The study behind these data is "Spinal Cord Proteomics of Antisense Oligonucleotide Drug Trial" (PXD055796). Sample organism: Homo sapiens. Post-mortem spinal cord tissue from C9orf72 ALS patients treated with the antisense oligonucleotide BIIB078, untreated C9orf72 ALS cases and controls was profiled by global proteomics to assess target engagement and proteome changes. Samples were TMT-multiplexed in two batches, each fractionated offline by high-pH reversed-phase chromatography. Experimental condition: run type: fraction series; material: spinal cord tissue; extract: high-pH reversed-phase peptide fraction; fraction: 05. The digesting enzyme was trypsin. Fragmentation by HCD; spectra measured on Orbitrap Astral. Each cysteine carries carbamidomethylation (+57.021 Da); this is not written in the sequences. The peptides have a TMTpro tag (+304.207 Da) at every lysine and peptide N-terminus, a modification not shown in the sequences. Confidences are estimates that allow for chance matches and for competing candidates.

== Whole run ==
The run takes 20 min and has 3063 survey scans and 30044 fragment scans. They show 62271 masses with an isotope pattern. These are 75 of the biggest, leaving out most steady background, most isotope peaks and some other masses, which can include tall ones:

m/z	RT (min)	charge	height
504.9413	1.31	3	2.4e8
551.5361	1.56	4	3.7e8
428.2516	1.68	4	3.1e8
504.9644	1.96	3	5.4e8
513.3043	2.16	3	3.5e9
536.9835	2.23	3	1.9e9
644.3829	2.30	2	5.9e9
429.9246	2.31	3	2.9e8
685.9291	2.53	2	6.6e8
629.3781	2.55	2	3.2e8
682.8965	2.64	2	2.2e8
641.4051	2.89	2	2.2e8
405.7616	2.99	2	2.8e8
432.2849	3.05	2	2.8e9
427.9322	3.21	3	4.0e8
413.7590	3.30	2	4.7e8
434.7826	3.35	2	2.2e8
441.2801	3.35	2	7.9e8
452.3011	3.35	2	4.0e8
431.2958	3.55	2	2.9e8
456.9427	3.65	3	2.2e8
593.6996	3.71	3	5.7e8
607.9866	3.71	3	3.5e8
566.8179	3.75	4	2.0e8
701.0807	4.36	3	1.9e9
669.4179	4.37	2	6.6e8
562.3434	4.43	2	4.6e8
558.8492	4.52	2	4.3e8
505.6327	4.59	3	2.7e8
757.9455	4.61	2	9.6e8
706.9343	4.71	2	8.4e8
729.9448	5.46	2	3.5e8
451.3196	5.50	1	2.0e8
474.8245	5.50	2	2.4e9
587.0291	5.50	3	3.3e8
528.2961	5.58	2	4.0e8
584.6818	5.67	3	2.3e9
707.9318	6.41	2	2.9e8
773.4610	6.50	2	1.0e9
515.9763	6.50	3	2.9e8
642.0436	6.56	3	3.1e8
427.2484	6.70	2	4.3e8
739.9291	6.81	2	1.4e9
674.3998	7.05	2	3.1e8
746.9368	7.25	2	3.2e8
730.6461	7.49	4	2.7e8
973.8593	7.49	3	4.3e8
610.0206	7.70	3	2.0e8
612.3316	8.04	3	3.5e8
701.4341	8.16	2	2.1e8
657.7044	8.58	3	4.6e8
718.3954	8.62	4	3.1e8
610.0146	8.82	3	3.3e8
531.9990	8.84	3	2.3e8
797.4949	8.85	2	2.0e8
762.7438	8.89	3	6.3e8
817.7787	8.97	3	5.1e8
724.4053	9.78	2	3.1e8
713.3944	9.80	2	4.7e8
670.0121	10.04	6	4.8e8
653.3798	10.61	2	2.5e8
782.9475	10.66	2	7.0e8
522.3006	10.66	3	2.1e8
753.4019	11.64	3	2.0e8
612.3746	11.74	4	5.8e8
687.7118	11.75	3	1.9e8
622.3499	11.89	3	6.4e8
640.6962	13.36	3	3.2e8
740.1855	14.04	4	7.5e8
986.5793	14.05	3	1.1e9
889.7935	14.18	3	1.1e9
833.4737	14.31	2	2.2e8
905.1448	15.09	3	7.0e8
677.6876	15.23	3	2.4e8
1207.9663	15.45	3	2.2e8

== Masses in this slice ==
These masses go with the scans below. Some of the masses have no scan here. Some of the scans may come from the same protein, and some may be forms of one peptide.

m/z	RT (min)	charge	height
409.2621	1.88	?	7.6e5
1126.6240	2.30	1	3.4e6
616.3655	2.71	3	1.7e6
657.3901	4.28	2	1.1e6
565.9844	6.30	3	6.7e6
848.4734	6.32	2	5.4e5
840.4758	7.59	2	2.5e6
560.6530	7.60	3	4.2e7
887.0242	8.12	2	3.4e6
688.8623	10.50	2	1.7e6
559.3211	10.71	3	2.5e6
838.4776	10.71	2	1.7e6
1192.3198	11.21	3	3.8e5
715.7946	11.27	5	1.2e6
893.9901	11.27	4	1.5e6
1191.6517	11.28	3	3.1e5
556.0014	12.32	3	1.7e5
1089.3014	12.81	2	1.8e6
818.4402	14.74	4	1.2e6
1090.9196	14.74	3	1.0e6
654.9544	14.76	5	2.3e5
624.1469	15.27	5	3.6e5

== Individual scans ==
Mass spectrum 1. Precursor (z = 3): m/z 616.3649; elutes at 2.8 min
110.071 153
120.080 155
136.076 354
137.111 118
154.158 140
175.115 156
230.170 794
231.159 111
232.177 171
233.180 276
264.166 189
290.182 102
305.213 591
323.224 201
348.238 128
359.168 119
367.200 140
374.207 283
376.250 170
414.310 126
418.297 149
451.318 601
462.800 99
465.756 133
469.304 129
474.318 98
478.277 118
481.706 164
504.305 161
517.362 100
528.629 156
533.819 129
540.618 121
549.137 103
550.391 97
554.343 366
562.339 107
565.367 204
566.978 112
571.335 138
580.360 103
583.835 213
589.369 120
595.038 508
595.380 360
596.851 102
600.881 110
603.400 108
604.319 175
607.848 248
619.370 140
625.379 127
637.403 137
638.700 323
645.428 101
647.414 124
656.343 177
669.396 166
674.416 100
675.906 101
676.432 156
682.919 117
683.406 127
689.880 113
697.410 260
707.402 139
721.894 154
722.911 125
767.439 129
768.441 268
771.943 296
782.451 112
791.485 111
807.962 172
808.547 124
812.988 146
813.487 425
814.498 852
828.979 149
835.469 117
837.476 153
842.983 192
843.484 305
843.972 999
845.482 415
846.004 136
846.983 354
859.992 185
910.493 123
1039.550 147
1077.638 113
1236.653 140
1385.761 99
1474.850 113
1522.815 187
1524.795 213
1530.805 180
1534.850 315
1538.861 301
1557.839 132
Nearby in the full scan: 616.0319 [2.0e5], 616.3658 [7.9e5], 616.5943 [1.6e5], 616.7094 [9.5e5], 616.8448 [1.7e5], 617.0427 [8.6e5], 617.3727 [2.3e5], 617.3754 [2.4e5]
Peak annotations: y1 +K 451.318, y2 +W 637.403, y5 +EGS 910.493, y6 +E 1039.550, b1 +A 376.250, b2 +K 808.547, b3++ +E 469.304, b4++ +E 533.819, b5++ +G 562.339, y3-NH3 707.402, b6-H2O++ 596.851, b7-H2O++ 689.880, tag ion 305.213
Peptide candidates:
1) AKEEGSWK | very likely

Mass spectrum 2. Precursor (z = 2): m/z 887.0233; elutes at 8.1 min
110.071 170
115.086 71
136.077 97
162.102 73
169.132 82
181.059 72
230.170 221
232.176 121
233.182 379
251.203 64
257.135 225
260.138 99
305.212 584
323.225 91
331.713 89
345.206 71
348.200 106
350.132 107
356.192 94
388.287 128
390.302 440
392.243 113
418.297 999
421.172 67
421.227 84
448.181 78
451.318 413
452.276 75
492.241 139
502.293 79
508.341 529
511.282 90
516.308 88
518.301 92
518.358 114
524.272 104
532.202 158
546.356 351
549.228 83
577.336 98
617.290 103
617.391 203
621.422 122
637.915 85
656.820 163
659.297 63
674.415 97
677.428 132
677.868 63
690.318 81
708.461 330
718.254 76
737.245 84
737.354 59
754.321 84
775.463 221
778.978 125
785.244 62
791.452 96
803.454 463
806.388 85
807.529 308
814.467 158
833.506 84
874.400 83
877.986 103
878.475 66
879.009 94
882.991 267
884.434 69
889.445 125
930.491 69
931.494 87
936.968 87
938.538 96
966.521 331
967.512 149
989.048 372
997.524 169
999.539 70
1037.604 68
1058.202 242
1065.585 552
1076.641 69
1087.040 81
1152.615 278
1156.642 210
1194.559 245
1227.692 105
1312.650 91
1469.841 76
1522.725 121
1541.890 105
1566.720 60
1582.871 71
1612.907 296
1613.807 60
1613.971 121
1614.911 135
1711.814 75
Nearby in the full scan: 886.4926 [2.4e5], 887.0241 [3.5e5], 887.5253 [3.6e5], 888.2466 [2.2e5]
Peak annotations: y1 +K 451.318, y2 +G 508.341, y3 +L 621.422, y4 +S 708.461, y5 +V 807.529, y8 +GEY 1156.642, y9 +A 1227.692, b1 +L 418.297, b2 +Q 546.356, b3 +A 617.391, b4 +G 674.415, b5 +E 803.454, b6 +Y 966.521, b7 +V 1065.585, b8 +S 1152.615, a1 390.302, a2 518.358, a5 775.463, internal GEY 350.132, internal AGEY 421.172, imm. Y 136.077, tag ion 305.212
Peptide candidates:
1) LQAGEYVSLGK | near certain

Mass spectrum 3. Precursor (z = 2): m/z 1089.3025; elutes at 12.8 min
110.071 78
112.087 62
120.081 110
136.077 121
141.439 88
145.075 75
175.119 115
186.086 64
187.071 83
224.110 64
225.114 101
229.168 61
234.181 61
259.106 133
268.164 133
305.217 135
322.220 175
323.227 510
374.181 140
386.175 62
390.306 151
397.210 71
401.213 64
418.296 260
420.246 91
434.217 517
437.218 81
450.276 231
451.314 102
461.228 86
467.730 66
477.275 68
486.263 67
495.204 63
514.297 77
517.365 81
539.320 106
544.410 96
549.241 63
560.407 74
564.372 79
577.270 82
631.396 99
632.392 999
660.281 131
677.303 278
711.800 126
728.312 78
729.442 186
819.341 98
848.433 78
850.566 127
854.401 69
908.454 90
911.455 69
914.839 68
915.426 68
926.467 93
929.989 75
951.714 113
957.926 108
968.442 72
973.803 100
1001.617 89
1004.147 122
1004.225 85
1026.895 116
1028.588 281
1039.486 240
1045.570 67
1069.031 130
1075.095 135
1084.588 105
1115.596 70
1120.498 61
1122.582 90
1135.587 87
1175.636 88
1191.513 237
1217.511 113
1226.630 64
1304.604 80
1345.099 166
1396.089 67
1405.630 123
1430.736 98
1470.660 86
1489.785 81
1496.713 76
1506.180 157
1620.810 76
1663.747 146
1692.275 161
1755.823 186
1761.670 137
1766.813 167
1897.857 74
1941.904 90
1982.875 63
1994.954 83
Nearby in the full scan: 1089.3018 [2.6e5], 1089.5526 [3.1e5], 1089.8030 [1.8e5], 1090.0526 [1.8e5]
Peak annotations: no ion series assigned
Peptide candidates: no reliable match

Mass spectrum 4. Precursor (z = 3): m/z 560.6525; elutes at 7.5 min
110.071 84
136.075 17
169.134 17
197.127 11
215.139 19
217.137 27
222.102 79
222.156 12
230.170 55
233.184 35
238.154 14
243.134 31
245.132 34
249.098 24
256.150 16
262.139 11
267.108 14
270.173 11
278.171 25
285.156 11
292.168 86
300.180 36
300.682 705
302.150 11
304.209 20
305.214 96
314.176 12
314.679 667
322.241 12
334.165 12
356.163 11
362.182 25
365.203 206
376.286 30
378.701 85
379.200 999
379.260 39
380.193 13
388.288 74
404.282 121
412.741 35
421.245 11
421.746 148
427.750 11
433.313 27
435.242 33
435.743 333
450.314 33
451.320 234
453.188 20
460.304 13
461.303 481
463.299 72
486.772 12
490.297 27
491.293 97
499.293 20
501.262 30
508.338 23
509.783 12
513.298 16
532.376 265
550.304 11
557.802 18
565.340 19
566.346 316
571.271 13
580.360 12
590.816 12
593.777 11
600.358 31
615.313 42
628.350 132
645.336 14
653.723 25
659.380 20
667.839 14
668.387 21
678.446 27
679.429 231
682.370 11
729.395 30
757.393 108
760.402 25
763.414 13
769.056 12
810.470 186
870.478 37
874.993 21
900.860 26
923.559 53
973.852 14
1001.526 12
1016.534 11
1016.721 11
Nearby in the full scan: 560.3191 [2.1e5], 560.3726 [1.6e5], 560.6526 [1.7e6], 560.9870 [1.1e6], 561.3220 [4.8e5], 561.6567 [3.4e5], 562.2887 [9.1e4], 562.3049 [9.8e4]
Peak annotations: y1 +K 451.320, y2 +D 566.346, y3 +L 679.429, y4 +M 810.470, y5 +L 923.559, b1 +W 491.293, b2 +H 628.350, b2++ 314.679, b3 +E 757.393, b3++ 379.200, b4 +L 870.478, b4++ 435.743, b5 +M 1001.526, b5++ 501.262, b6++ +L 557.802, b7++ +D 615.313, a1 463.299, a2 600.358, a3 729.395, internal EL-CO 215.139, internal LM-CO 217.137, internal EL 243.134, internal LM 245.132, internal HE-H2O 249.098, internal HE 267.108, internal HEL-H2O 362.182, internal HEL 380.193, imm. H 110.071, tag ion 305.214
Peptide candidates:
1) WHELMLDK | near certain

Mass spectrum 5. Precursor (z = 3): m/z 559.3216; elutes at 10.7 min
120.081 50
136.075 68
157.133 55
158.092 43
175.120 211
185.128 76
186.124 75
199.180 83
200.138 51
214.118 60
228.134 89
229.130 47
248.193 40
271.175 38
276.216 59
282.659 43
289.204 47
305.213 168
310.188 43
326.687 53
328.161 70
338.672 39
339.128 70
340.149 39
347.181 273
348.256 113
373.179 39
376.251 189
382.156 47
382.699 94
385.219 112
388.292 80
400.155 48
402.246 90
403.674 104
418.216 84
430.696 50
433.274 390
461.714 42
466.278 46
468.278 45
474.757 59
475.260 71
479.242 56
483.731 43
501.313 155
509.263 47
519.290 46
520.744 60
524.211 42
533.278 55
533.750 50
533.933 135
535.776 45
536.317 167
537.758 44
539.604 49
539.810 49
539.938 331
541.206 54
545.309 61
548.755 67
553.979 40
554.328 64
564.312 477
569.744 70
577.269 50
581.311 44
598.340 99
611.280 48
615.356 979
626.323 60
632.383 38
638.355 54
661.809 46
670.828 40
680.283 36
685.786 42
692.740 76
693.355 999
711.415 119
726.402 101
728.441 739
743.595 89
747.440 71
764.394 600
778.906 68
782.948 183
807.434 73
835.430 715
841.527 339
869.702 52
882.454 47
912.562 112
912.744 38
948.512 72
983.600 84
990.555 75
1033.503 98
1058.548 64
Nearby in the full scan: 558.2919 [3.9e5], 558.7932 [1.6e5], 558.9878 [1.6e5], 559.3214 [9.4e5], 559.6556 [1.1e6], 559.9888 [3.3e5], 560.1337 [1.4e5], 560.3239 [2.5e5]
Peak annotations: y1 +R 175.120, y3 +NL 402.246, y4 +V 501.313, y5 +N 615.356, y6 +L 728.441, y7 +L 841.527, y8 +A 912.562, y9 +A 983.600, b1 +A 376.251, b2 +G 433.274, b3 +M 564.312, b4 +E 693.355, b5 +A 764.394, b6 +A 835.430, b7 +L 948.512, y1-NH3 158.092, y2-NH3 271.175, y3-NH3 385.219, y6-NH3 711.415, a1 348.256, a3 536.317, a6 807.434, internal AL-CO 157.133, internal AL 185.128, internal NV-CO 186.124, internal LN-CO 200.138, internal NV 214.118, internal LN 228.134, internal NVN 328.161, tag ion 305.213
Peptide candidates:
1) AGMEAALLNVNLR | near certain

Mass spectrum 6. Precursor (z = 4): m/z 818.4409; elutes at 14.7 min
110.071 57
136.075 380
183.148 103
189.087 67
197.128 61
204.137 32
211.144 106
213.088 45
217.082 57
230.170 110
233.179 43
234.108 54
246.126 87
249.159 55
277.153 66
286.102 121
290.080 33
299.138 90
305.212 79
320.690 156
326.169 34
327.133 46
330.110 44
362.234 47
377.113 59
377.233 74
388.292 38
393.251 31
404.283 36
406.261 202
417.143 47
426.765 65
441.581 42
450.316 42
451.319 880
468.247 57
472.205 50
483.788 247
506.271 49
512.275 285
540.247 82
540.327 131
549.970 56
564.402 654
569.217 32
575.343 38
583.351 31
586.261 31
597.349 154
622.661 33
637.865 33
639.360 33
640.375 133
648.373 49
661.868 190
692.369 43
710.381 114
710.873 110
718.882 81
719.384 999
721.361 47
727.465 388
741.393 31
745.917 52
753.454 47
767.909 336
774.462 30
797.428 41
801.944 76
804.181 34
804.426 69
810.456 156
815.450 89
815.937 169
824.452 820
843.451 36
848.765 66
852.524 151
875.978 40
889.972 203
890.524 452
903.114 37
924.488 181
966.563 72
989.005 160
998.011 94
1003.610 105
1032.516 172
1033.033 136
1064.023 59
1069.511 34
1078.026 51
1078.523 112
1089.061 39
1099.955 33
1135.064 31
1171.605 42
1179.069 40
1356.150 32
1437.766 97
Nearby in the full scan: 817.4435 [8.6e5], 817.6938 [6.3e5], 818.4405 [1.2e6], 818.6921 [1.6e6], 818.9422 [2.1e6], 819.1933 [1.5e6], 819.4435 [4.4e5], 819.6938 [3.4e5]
Peak annotations: y1 +K 451.319, y2 +I 564.402, y3 +Y 727.465, y4 +Y 890.524, y5 +L 1003.610, b1 +T 406.261, b3 +PH 640.375, b3++ 320.690, b4 +L 753.454, b4++ 377.233, b5 +V 852.524, b5++ 426.765, b6 +N 966.563, b6++ 483.788, b7++ +L 540.327, b8++ +N 597.349, b9++ +E 661.868, b10 +D 1437.766, b10++ 719.384, b11++ +P 767.909, b12++ +L 824.452, b13++ +M 889.972, b15++ +SE 998.011, b16++ +C 1078.026, b10-H2O++ 710.381, b10-NH3++ 710.873, b12-H2O++ 815.450, b12-NH3++ 815.937, b14-H2O++ 924.488, b15-H2O++ 989.005, b16-NH3++ 1069.511, internal PL-CO 183.148, internal SE-CO 189.087, internal PL 211.144, internal DP 213.088, internal SE 217.082, internal LY-CO 249.159, internal LY 277.153, internal EC 290.080, internal YY-CO 299.138, internal DPL 326.169, internal YY 327.133, internal SEC 377.113, internal LNED 472.205, imm. H 110.071, imm. Y 136.075, tag ion 305.212, b16++ 13C 1078.523
Peptide candidates:
1) TPHLVNLNEDPLMSECLLYYIK | near certain

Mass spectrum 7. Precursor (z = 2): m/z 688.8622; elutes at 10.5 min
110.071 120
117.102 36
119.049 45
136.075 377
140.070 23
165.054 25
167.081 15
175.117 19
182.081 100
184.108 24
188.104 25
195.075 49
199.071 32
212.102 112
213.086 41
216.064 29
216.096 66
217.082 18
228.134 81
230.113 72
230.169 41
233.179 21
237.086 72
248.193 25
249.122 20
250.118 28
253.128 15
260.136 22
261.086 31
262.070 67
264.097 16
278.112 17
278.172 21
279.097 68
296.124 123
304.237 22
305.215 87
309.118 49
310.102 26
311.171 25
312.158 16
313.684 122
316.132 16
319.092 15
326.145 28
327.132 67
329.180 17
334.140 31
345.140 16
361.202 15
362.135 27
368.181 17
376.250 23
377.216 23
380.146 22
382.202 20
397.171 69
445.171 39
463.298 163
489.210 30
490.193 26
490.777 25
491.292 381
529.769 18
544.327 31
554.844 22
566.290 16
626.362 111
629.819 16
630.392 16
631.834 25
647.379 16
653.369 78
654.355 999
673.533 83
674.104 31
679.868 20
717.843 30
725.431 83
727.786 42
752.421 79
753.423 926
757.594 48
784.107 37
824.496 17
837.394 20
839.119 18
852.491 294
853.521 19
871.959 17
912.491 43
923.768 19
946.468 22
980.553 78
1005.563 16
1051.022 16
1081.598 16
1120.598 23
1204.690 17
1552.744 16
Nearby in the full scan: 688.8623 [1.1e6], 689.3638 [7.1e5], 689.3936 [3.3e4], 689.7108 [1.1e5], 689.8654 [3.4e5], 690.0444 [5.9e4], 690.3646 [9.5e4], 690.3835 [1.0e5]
Peak annotations: y1 +Y 182.081, y2 +N 296.124, y3 +T 397.171, b1 +W 491.292, b2 +Y 654.355, b3 +V 753.423, b4 +V 852.491, b5 +Q 980.553, b6 +T 1081.598, y2-H2O 278.112, y2-NH3 279.097, y3-NH3 380.146, a1 463.298, a2 626.362, a3 725.431, a4 824.496, internal TN-CO 188.104, internal QT-H2O 212.102, internal TN 216.096, internal VQ 228.134, internal QT 230.113, internal VQT-H2O 311.171, internal VQT 329.180, imm. Y 136.075, tag ion 305.215
Peptide candidates:
1) WYVVQTNY | near certain

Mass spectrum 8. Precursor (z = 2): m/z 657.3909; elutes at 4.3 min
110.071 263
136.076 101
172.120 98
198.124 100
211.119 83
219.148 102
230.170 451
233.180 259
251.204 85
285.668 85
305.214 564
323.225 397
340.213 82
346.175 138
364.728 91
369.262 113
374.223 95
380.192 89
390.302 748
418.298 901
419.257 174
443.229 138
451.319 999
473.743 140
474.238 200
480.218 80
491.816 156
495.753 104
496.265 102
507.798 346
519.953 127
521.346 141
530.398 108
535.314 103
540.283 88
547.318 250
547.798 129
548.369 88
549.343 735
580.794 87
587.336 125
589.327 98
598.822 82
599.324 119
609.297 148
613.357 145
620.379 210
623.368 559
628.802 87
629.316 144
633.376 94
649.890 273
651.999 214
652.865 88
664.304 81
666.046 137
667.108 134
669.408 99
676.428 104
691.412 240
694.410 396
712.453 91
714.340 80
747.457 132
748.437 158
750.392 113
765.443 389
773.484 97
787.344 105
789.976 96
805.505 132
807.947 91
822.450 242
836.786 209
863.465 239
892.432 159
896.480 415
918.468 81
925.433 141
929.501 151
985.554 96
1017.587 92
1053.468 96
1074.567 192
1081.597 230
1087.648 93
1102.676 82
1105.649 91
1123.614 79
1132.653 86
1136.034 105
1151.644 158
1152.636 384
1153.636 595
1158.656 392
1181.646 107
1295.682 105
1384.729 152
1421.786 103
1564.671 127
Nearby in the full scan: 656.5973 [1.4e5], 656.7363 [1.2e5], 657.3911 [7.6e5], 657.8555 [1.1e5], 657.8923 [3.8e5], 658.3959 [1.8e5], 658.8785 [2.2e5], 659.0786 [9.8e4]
Peak annotations: y1 +K 451.319, y3 +GD 623.368, y4 +A 694.410, y5 +A 765.443, y6 +M 896.480, b1 +L 418.298, b2 +M 549.343, b3 +A 620.379, b4 +A 691.412, b5 +G 748.437, b6 +D 863.465, y5-H2O++ 374.223, a1 390.302, a2 521.346, tag ion 305.214
Peptide candidates:
1) LMAAGDK | near certain

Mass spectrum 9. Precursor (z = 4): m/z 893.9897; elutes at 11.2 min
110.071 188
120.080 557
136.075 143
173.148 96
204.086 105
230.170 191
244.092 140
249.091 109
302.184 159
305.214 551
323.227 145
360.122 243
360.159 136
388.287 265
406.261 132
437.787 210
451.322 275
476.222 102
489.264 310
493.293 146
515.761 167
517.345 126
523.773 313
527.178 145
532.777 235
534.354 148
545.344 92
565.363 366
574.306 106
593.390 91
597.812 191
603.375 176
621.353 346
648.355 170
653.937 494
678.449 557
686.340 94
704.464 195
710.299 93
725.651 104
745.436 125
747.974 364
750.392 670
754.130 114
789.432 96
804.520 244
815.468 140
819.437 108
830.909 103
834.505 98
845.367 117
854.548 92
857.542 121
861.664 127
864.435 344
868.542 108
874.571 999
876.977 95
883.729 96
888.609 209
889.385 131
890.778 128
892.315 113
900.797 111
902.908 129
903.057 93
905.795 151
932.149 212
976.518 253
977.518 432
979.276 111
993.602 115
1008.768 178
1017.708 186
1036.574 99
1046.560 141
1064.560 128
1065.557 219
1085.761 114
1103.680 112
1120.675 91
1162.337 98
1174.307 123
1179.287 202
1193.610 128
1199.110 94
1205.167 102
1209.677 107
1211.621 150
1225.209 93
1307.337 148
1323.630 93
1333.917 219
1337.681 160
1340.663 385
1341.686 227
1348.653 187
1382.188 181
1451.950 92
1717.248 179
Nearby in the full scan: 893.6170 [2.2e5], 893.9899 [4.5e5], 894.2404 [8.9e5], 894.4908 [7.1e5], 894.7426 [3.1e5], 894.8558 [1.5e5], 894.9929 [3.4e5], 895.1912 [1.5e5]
Peak annotations: y1 +K 451.322, y2 +N 565.363, y3 +L 678.449, y5 +PV 874.571, y5++ 437.787, y6++ +K 653.937, y7++ +T 704.464, y8++ +S 747.974, y9++ +L 804.520, b1 +T 406.261, b2 +S 493.293, b3 +Q 621.353, b4 +E 750.392, b5 +N 864.435, b6 +I 977.518, b7 +S 1064.560, b8 +F 1211.621, b9 +E 1340.663, y5-NH3 857.542, y11-NH3++ 903.057, b8-H2O 1193.610, b9-NH3 1323.630, b18-NH3++ 1341.686, internal EN 244.092, internal TM[+15.9949] 249.091, internal TM[+15.9949]YD 527.178, internal TK 534.354, imm. F 120.080, imm. Y 136.075, tag ion 305.214
Peptide candidates:
1) TSQENISFETM[+15.9949]YDVLSTKPVLNK | near certain

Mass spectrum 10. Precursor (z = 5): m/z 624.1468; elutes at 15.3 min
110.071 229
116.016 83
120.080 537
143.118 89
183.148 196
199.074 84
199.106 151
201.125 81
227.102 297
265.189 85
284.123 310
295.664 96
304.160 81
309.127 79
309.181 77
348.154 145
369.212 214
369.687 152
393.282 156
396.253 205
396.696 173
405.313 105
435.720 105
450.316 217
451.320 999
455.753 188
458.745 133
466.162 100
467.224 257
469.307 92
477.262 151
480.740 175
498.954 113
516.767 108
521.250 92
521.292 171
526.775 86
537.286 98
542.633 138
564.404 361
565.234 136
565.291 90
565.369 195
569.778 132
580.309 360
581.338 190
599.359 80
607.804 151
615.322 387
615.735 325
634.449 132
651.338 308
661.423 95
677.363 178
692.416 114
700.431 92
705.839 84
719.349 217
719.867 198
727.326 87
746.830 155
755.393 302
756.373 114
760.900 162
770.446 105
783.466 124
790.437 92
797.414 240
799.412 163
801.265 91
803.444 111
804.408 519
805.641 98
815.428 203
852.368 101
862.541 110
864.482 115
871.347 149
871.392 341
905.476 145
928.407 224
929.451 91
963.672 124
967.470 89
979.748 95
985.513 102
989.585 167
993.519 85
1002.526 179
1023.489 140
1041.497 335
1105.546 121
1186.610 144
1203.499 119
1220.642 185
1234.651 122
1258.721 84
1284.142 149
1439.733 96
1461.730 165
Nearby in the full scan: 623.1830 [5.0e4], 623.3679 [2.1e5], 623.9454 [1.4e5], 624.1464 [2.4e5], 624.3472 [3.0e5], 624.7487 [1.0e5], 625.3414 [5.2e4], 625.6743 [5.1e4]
Peak annotations: y1 +K 451.320, y2 +L 564.404, y11++ 783.466, y15++ 989.585, y16+++ +P 692.416, b4 756.373, b5 +D 871.392, b7 +LG 1041.497, b7-H2O 1023.489, internal GPE 284.123, internal DTHL 467.224, internal PDTHLL 677.363, imm. H 110.071, imm. F 120.080
Peptide candidates:
1) FCSGDLGPEGILPDTHLLDPLLK isolated at M+1 | very likely

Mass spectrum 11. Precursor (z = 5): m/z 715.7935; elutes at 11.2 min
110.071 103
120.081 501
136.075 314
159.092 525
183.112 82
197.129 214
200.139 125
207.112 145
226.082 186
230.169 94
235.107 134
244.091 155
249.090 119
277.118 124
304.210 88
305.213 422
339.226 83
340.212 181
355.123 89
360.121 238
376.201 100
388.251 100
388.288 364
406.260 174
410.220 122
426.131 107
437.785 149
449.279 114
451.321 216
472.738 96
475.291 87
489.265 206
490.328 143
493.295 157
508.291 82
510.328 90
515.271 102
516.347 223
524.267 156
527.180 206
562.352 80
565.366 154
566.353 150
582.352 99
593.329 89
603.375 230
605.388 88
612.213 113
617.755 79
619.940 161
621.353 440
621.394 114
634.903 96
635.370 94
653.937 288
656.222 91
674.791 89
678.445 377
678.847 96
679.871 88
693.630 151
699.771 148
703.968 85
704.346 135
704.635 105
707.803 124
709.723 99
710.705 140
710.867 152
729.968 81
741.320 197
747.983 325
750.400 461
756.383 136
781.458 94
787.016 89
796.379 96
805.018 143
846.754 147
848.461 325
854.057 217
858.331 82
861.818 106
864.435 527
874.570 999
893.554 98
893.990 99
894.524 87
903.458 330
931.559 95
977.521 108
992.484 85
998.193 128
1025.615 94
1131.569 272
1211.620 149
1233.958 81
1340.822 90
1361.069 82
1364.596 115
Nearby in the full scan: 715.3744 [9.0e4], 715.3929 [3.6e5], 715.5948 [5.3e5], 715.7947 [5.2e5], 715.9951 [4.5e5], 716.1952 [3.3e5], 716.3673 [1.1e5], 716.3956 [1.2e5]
Peak annotations: y1 +K 451.321, y2 +N 565.366, y3 +L 678.445, y5 +PV 874.570, y5++ 437.785, y6++ +K 653.937, y8++ +ST 747.983, y10++ +VL 854.057, b1 +T 406.260, b2 +S 493.295, b3 +Q 621.353, b4 +E 750.400, b5 +N 864.435, b6 +I 977.521, b8 +SF 1211.620, b2-H2O 475.291, precursor++++ 893.990, internal M[+15.9949]YD 426.131, internal TM[+15.9949]YD 527.180, imm. F 120.081, imm. Y 136.075, tag ion 305.213
Peptide candidates:
1) TSQENISFETM[+15.9949]YDVLSTKPVLNK isolated at M+2 | near certain

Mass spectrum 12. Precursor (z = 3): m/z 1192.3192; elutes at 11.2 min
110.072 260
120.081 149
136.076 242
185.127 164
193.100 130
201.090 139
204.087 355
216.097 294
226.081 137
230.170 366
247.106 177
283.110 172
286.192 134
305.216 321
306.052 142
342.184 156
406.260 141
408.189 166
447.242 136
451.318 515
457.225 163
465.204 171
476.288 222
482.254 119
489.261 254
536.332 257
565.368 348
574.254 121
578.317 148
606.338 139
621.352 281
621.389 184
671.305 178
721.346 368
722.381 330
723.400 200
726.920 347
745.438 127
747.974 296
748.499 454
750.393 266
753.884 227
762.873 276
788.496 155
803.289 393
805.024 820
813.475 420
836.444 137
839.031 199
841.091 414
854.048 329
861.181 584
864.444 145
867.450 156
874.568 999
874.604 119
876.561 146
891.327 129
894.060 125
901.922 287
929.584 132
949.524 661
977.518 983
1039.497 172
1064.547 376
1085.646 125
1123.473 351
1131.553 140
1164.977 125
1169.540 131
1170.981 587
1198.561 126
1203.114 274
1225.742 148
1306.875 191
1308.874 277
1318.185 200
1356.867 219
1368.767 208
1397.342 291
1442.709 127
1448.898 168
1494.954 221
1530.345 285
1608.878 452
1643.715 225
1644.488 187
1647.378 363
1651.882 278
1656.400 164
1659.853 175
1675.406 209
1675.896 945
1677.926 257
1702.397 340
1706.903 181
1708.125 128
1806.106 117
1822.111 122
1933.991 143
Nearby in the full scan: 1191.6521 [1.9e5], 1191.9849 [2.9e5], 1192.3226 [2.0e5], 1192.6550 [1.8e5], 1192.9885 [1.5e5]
Peak annotations: y1 +K 451.318, y2 +N 565.368, y5 +PVL 874.568, y6 +K 1306.875, y8 +ST 1494.954, y8++ 747.974, y10++ +VL 854.048, y11 +D 1822.111, b1 +T 406.260, b3 +SQ 621.352, b4 +E 750.393, b5 +N 864.444, b6 +I 977.518, b7 +S 1064.547, a5 836.444, a6 949.524, internal STK 621.389, imm. F 120.081, imm. Y 136.076, tag ion 305.216
Peptide candidates:
1) TSQENISFETM[+15.9949]YDVLSTKPVLNK isolated at M+2 | near certain

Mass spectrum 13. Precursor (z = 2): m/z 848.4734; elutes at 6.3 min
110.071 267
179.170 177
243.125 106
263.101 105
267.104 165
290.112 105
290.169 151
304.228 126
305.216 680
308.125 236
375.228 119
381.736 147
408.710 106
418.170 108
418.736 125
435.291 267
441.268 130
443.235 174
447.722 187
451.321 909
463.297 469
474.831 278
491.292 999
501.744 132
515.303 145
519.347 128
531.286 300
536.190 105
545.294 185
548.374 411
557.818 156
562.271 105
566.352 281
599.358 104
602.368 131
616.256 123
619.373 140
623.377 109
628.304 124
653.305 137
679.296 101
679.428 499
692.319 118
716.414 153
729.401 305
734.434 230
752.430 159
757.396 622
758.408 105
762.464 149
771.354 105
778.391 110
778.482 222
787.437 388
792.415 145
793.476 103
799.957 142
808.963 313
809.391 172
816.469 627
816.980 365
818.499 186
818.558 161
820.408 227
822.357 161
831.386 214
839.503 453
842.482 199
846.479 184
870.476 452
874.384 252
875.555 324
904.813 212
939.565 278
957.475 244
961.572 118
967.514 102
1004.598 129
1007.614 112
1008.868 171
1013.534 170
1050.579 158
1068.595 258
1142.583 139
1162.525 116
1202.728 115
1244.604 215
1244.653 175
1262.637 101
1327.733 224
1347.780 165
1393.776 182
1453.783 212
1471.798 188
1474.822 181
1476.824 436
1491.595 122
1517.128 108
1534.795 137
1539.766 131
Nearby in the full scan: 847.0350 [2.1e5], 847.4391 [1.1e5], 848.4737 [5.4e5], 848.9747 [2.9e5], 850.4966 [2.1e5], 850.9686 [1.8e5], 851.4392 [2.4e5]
Relative to scan 4, the neutral mass is about 16.00 Da heavier. The peaks in common include scan 4's b1, b3, b4, y1, y2 and y3. Moved by the same mass: that scan's y5 to 939.565.
Peak annotations: y1 +K 451.321, y2 +D 566.352, y3 +L 679.428, y5 +LM[+15.9949] 939.565, y6 +E 1068.595, b1 +W 491.292, b3 +HE 757.396, b4 +L 870.476, y4-CH4SO 762.464, y5-CH4SO 875.555, y6-CH4SO 1004.598, y6-H2O 1050.579, a1 463.297, a3 729.401, a4 842.482, precursor-CH4SO++ 816.469, imm. H 110.071, tag ion 305.216
Peptide candidates:
1) WHELM[+15.9949]LDK | near certain

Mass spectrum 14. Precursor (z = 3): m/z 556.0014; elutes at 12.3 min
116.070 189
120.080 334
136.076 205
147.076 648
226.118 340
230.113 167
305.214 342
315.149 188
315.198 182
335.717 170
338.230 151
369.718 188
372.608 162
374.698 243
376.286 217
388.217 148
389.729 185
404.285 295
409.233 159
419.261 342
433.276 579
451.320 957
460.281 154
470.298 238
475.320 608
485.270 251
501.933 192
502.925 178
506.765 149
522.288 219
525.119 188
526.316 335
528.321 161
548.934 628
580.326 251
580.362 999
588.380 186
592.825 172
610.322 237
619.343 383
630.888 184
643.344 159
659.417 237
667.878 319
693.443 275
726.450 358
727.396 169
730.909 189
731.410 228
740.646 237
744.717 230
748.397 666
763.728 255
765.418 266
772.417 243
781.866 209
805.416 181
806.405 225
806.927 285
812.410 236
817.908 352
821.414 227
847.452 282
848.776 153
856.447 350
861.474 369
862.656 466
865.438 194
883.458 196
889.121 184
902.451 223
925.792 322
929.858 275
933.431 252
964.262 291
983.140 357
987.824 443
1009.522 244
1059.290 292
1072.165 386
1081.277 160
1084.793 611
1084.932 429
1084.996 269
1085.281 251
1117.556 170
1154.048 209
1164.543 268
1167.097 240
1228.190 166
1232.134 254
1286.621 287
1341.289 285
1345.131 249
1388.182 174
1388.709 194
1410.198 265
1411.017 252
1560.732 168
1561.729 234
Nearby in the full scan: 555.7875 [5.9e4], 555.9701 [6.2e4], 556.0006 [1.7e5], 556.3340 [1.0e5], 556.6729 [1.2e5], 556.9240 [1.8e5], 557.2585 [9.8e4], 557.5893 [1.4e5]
Peak annotations: y1 +Q 147.076, y3 +QI 388.217, y4 +P 485.270, b1 +V 404.285, b2 +A 475.320, b5 +PPG 726.450, a1 376.286, tag ion 305.214
Peptide candidates:
1) VAPPGLTQIPQIQ | long shot

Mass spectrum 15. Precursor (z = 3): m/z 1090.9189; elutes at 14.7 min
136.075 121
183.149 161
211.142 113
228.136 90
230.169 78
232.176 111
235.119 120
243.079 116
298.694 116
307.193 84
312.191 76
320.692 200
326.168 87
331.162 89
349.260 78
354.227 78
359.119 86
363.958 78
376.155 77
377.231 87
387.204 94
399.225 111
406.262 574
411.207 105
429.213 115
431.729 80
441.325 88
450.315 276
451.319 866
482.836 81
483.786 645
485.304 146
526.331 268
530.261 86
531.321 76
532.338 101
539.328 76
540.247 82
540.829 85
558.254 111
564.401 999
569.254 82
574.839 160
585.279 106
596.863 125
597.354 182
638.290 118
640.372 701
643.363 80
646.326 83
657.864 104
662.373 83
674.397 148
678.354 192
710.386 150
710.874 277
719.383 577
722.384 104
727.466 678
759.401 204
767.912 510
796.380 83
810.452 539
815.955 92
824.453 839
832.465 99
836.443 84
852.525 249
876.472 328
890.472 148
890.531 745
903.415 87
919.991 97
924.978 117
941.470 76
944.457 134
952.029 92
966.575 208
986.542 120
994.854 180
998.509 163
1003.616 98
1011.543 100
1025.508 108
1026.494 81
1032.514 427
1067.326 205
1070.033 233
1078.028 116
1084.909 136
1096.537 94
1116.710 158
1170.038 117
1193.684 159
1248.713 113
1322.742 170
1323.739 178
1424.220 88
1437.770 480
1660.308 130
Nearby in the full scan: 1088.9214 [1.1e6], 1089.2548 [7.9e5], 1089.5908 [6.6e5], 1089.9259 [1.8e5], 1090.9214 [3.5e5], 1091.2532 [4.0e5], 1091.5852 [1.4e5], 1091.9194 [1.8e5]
Same neutral mass as scan 6, at another charge and at about the same time. Shared peaks include scan 6's b11++, b12++, b16++, y1, y2, y3, y4 and y5.
Peak annotations: y1 +K 451.319, y2 +I 564.401, y3 +Y 727.466, y4 +Y 890.531, y5 +L 1003.616, y6 +L 1116.710, y15++ 1096.537, b1 +T 406.262, b3 +PH 640.372, b3++ 320.692, b4++ +L 377.231, b5 +V 852.525, b6 +N 966.575, b6++ 483.786, b8 +LN 1193.684, b8++ 597.354, b9 +E 1322.742, b10 +D 1437.770, b10++ 719.383, b11++ +P 767.912, b12++ +L 824.453, b16++ 1078.028, y21-H2O++ 1424.220, b2-H2O 485.304, b7-H2O++ 531.321, b10-H2O++ 710.386, b10-NH3++ 710.874, b11-NH3++ 759.401, b12-NH3++ 815.955, b14-NH3++ 924.978, precursor-H2O+++ 1084.909, internal PL-CO 183.149, internal PL 211.142, internal NL 228.136, internal PH 235.119, internal DPL 326.168, internal NED 359.119, internal CLL 387.204, internal PLMS 429.213, internal PLMSE 558.254, internal PHLVNL 674.397, imm. Y 136.075, b9 13C 1323.739
Peptide candidates:
1) TPHLVNLNEDPLMSECLLYYIK | near certain

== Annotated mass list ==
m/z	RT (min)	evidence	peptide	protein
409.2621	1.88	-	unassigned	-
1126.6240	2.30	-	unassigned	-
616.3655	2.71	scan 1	AKEEGSWK	ATP1B1
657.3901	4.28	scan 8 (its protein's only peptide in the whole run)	LMAAGDK	PVALB (rests on one peptide)
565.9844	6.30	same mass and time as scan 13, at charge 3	WHELM[+15.9949]LDK	ASAH1
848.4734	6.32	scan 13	WHELM[+15.9949]LDK	ASAH1
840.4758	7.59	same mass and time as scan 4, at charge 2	WHELMLDK	ASAH1
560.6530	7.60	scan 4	WHELMLDK	ASAH1
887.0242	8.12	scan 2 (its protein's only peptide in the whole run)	LQAGEYVSLGK	ACSL3 (or a close relative) (rests on one peptide)
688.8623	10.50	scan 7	WYVVQTNY	ASAH1
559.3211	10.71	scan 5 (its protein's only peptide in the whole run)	AGMEAALLNVNLR	SLC27A1 (rests on one peptide)
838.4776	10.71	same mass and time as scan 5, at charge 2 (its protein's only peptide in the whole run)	AGMEAALLNVNLR	SLC27A1 (rests on one peptide)
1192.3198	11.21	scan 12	TSQENISFETM[+15.9949]YDVLSTKPVLNK isolated at M+2	ASAH1
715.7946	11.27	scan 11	TSQENISFETM[+15.9949]YDVLSTKPVLNK isolated at M+2	ASAH1
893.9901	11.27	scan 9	TSQENISFETM[+15.9949]YDVLSTKPVLNK	ASAH1
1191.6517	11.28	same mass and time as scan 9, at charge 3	TSQENISFETM[+15.9949]YDVLSTKPVLNK	ASAH1
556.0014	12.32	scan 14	VAPPGLTQIPQIQ (only a guess)	ATP1B1, if the peptide is right
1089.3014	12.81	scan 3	unassigned	-
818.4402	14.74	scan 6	TPHLVNLNEDPLMSECLLYYIK	KIF1A (or a close relative)
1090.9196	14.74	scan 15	TPHLVNLNEDPLMSECLLYYIK	KIF1A (or a close relative)
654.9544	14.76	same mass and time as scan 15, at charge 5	TPHLVNLNEDPLMSECLLYYIK	KIF1A (or a close relative)
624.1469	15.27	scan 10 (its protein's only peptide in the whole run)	FCSGDLGPEGILPDTHLLDPLLK isolated at M+1	SLC27A1 (rests on one peptide)

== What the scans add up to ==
- Scans 4, 7, 9, 11, 12 and 13: 3 peptides of Acid ceramidase (ASAH1, Q13510). These scans cover residues 62-69, 314-321 and 344-366 of its 395 residues.
- Scans 5 and 10: 2 peptides of Long-chain fatty acid transport protein 1 (SLC27A1, Q6PCB7). These scans cover residues 151-163 and 203-225 of its 646 residues.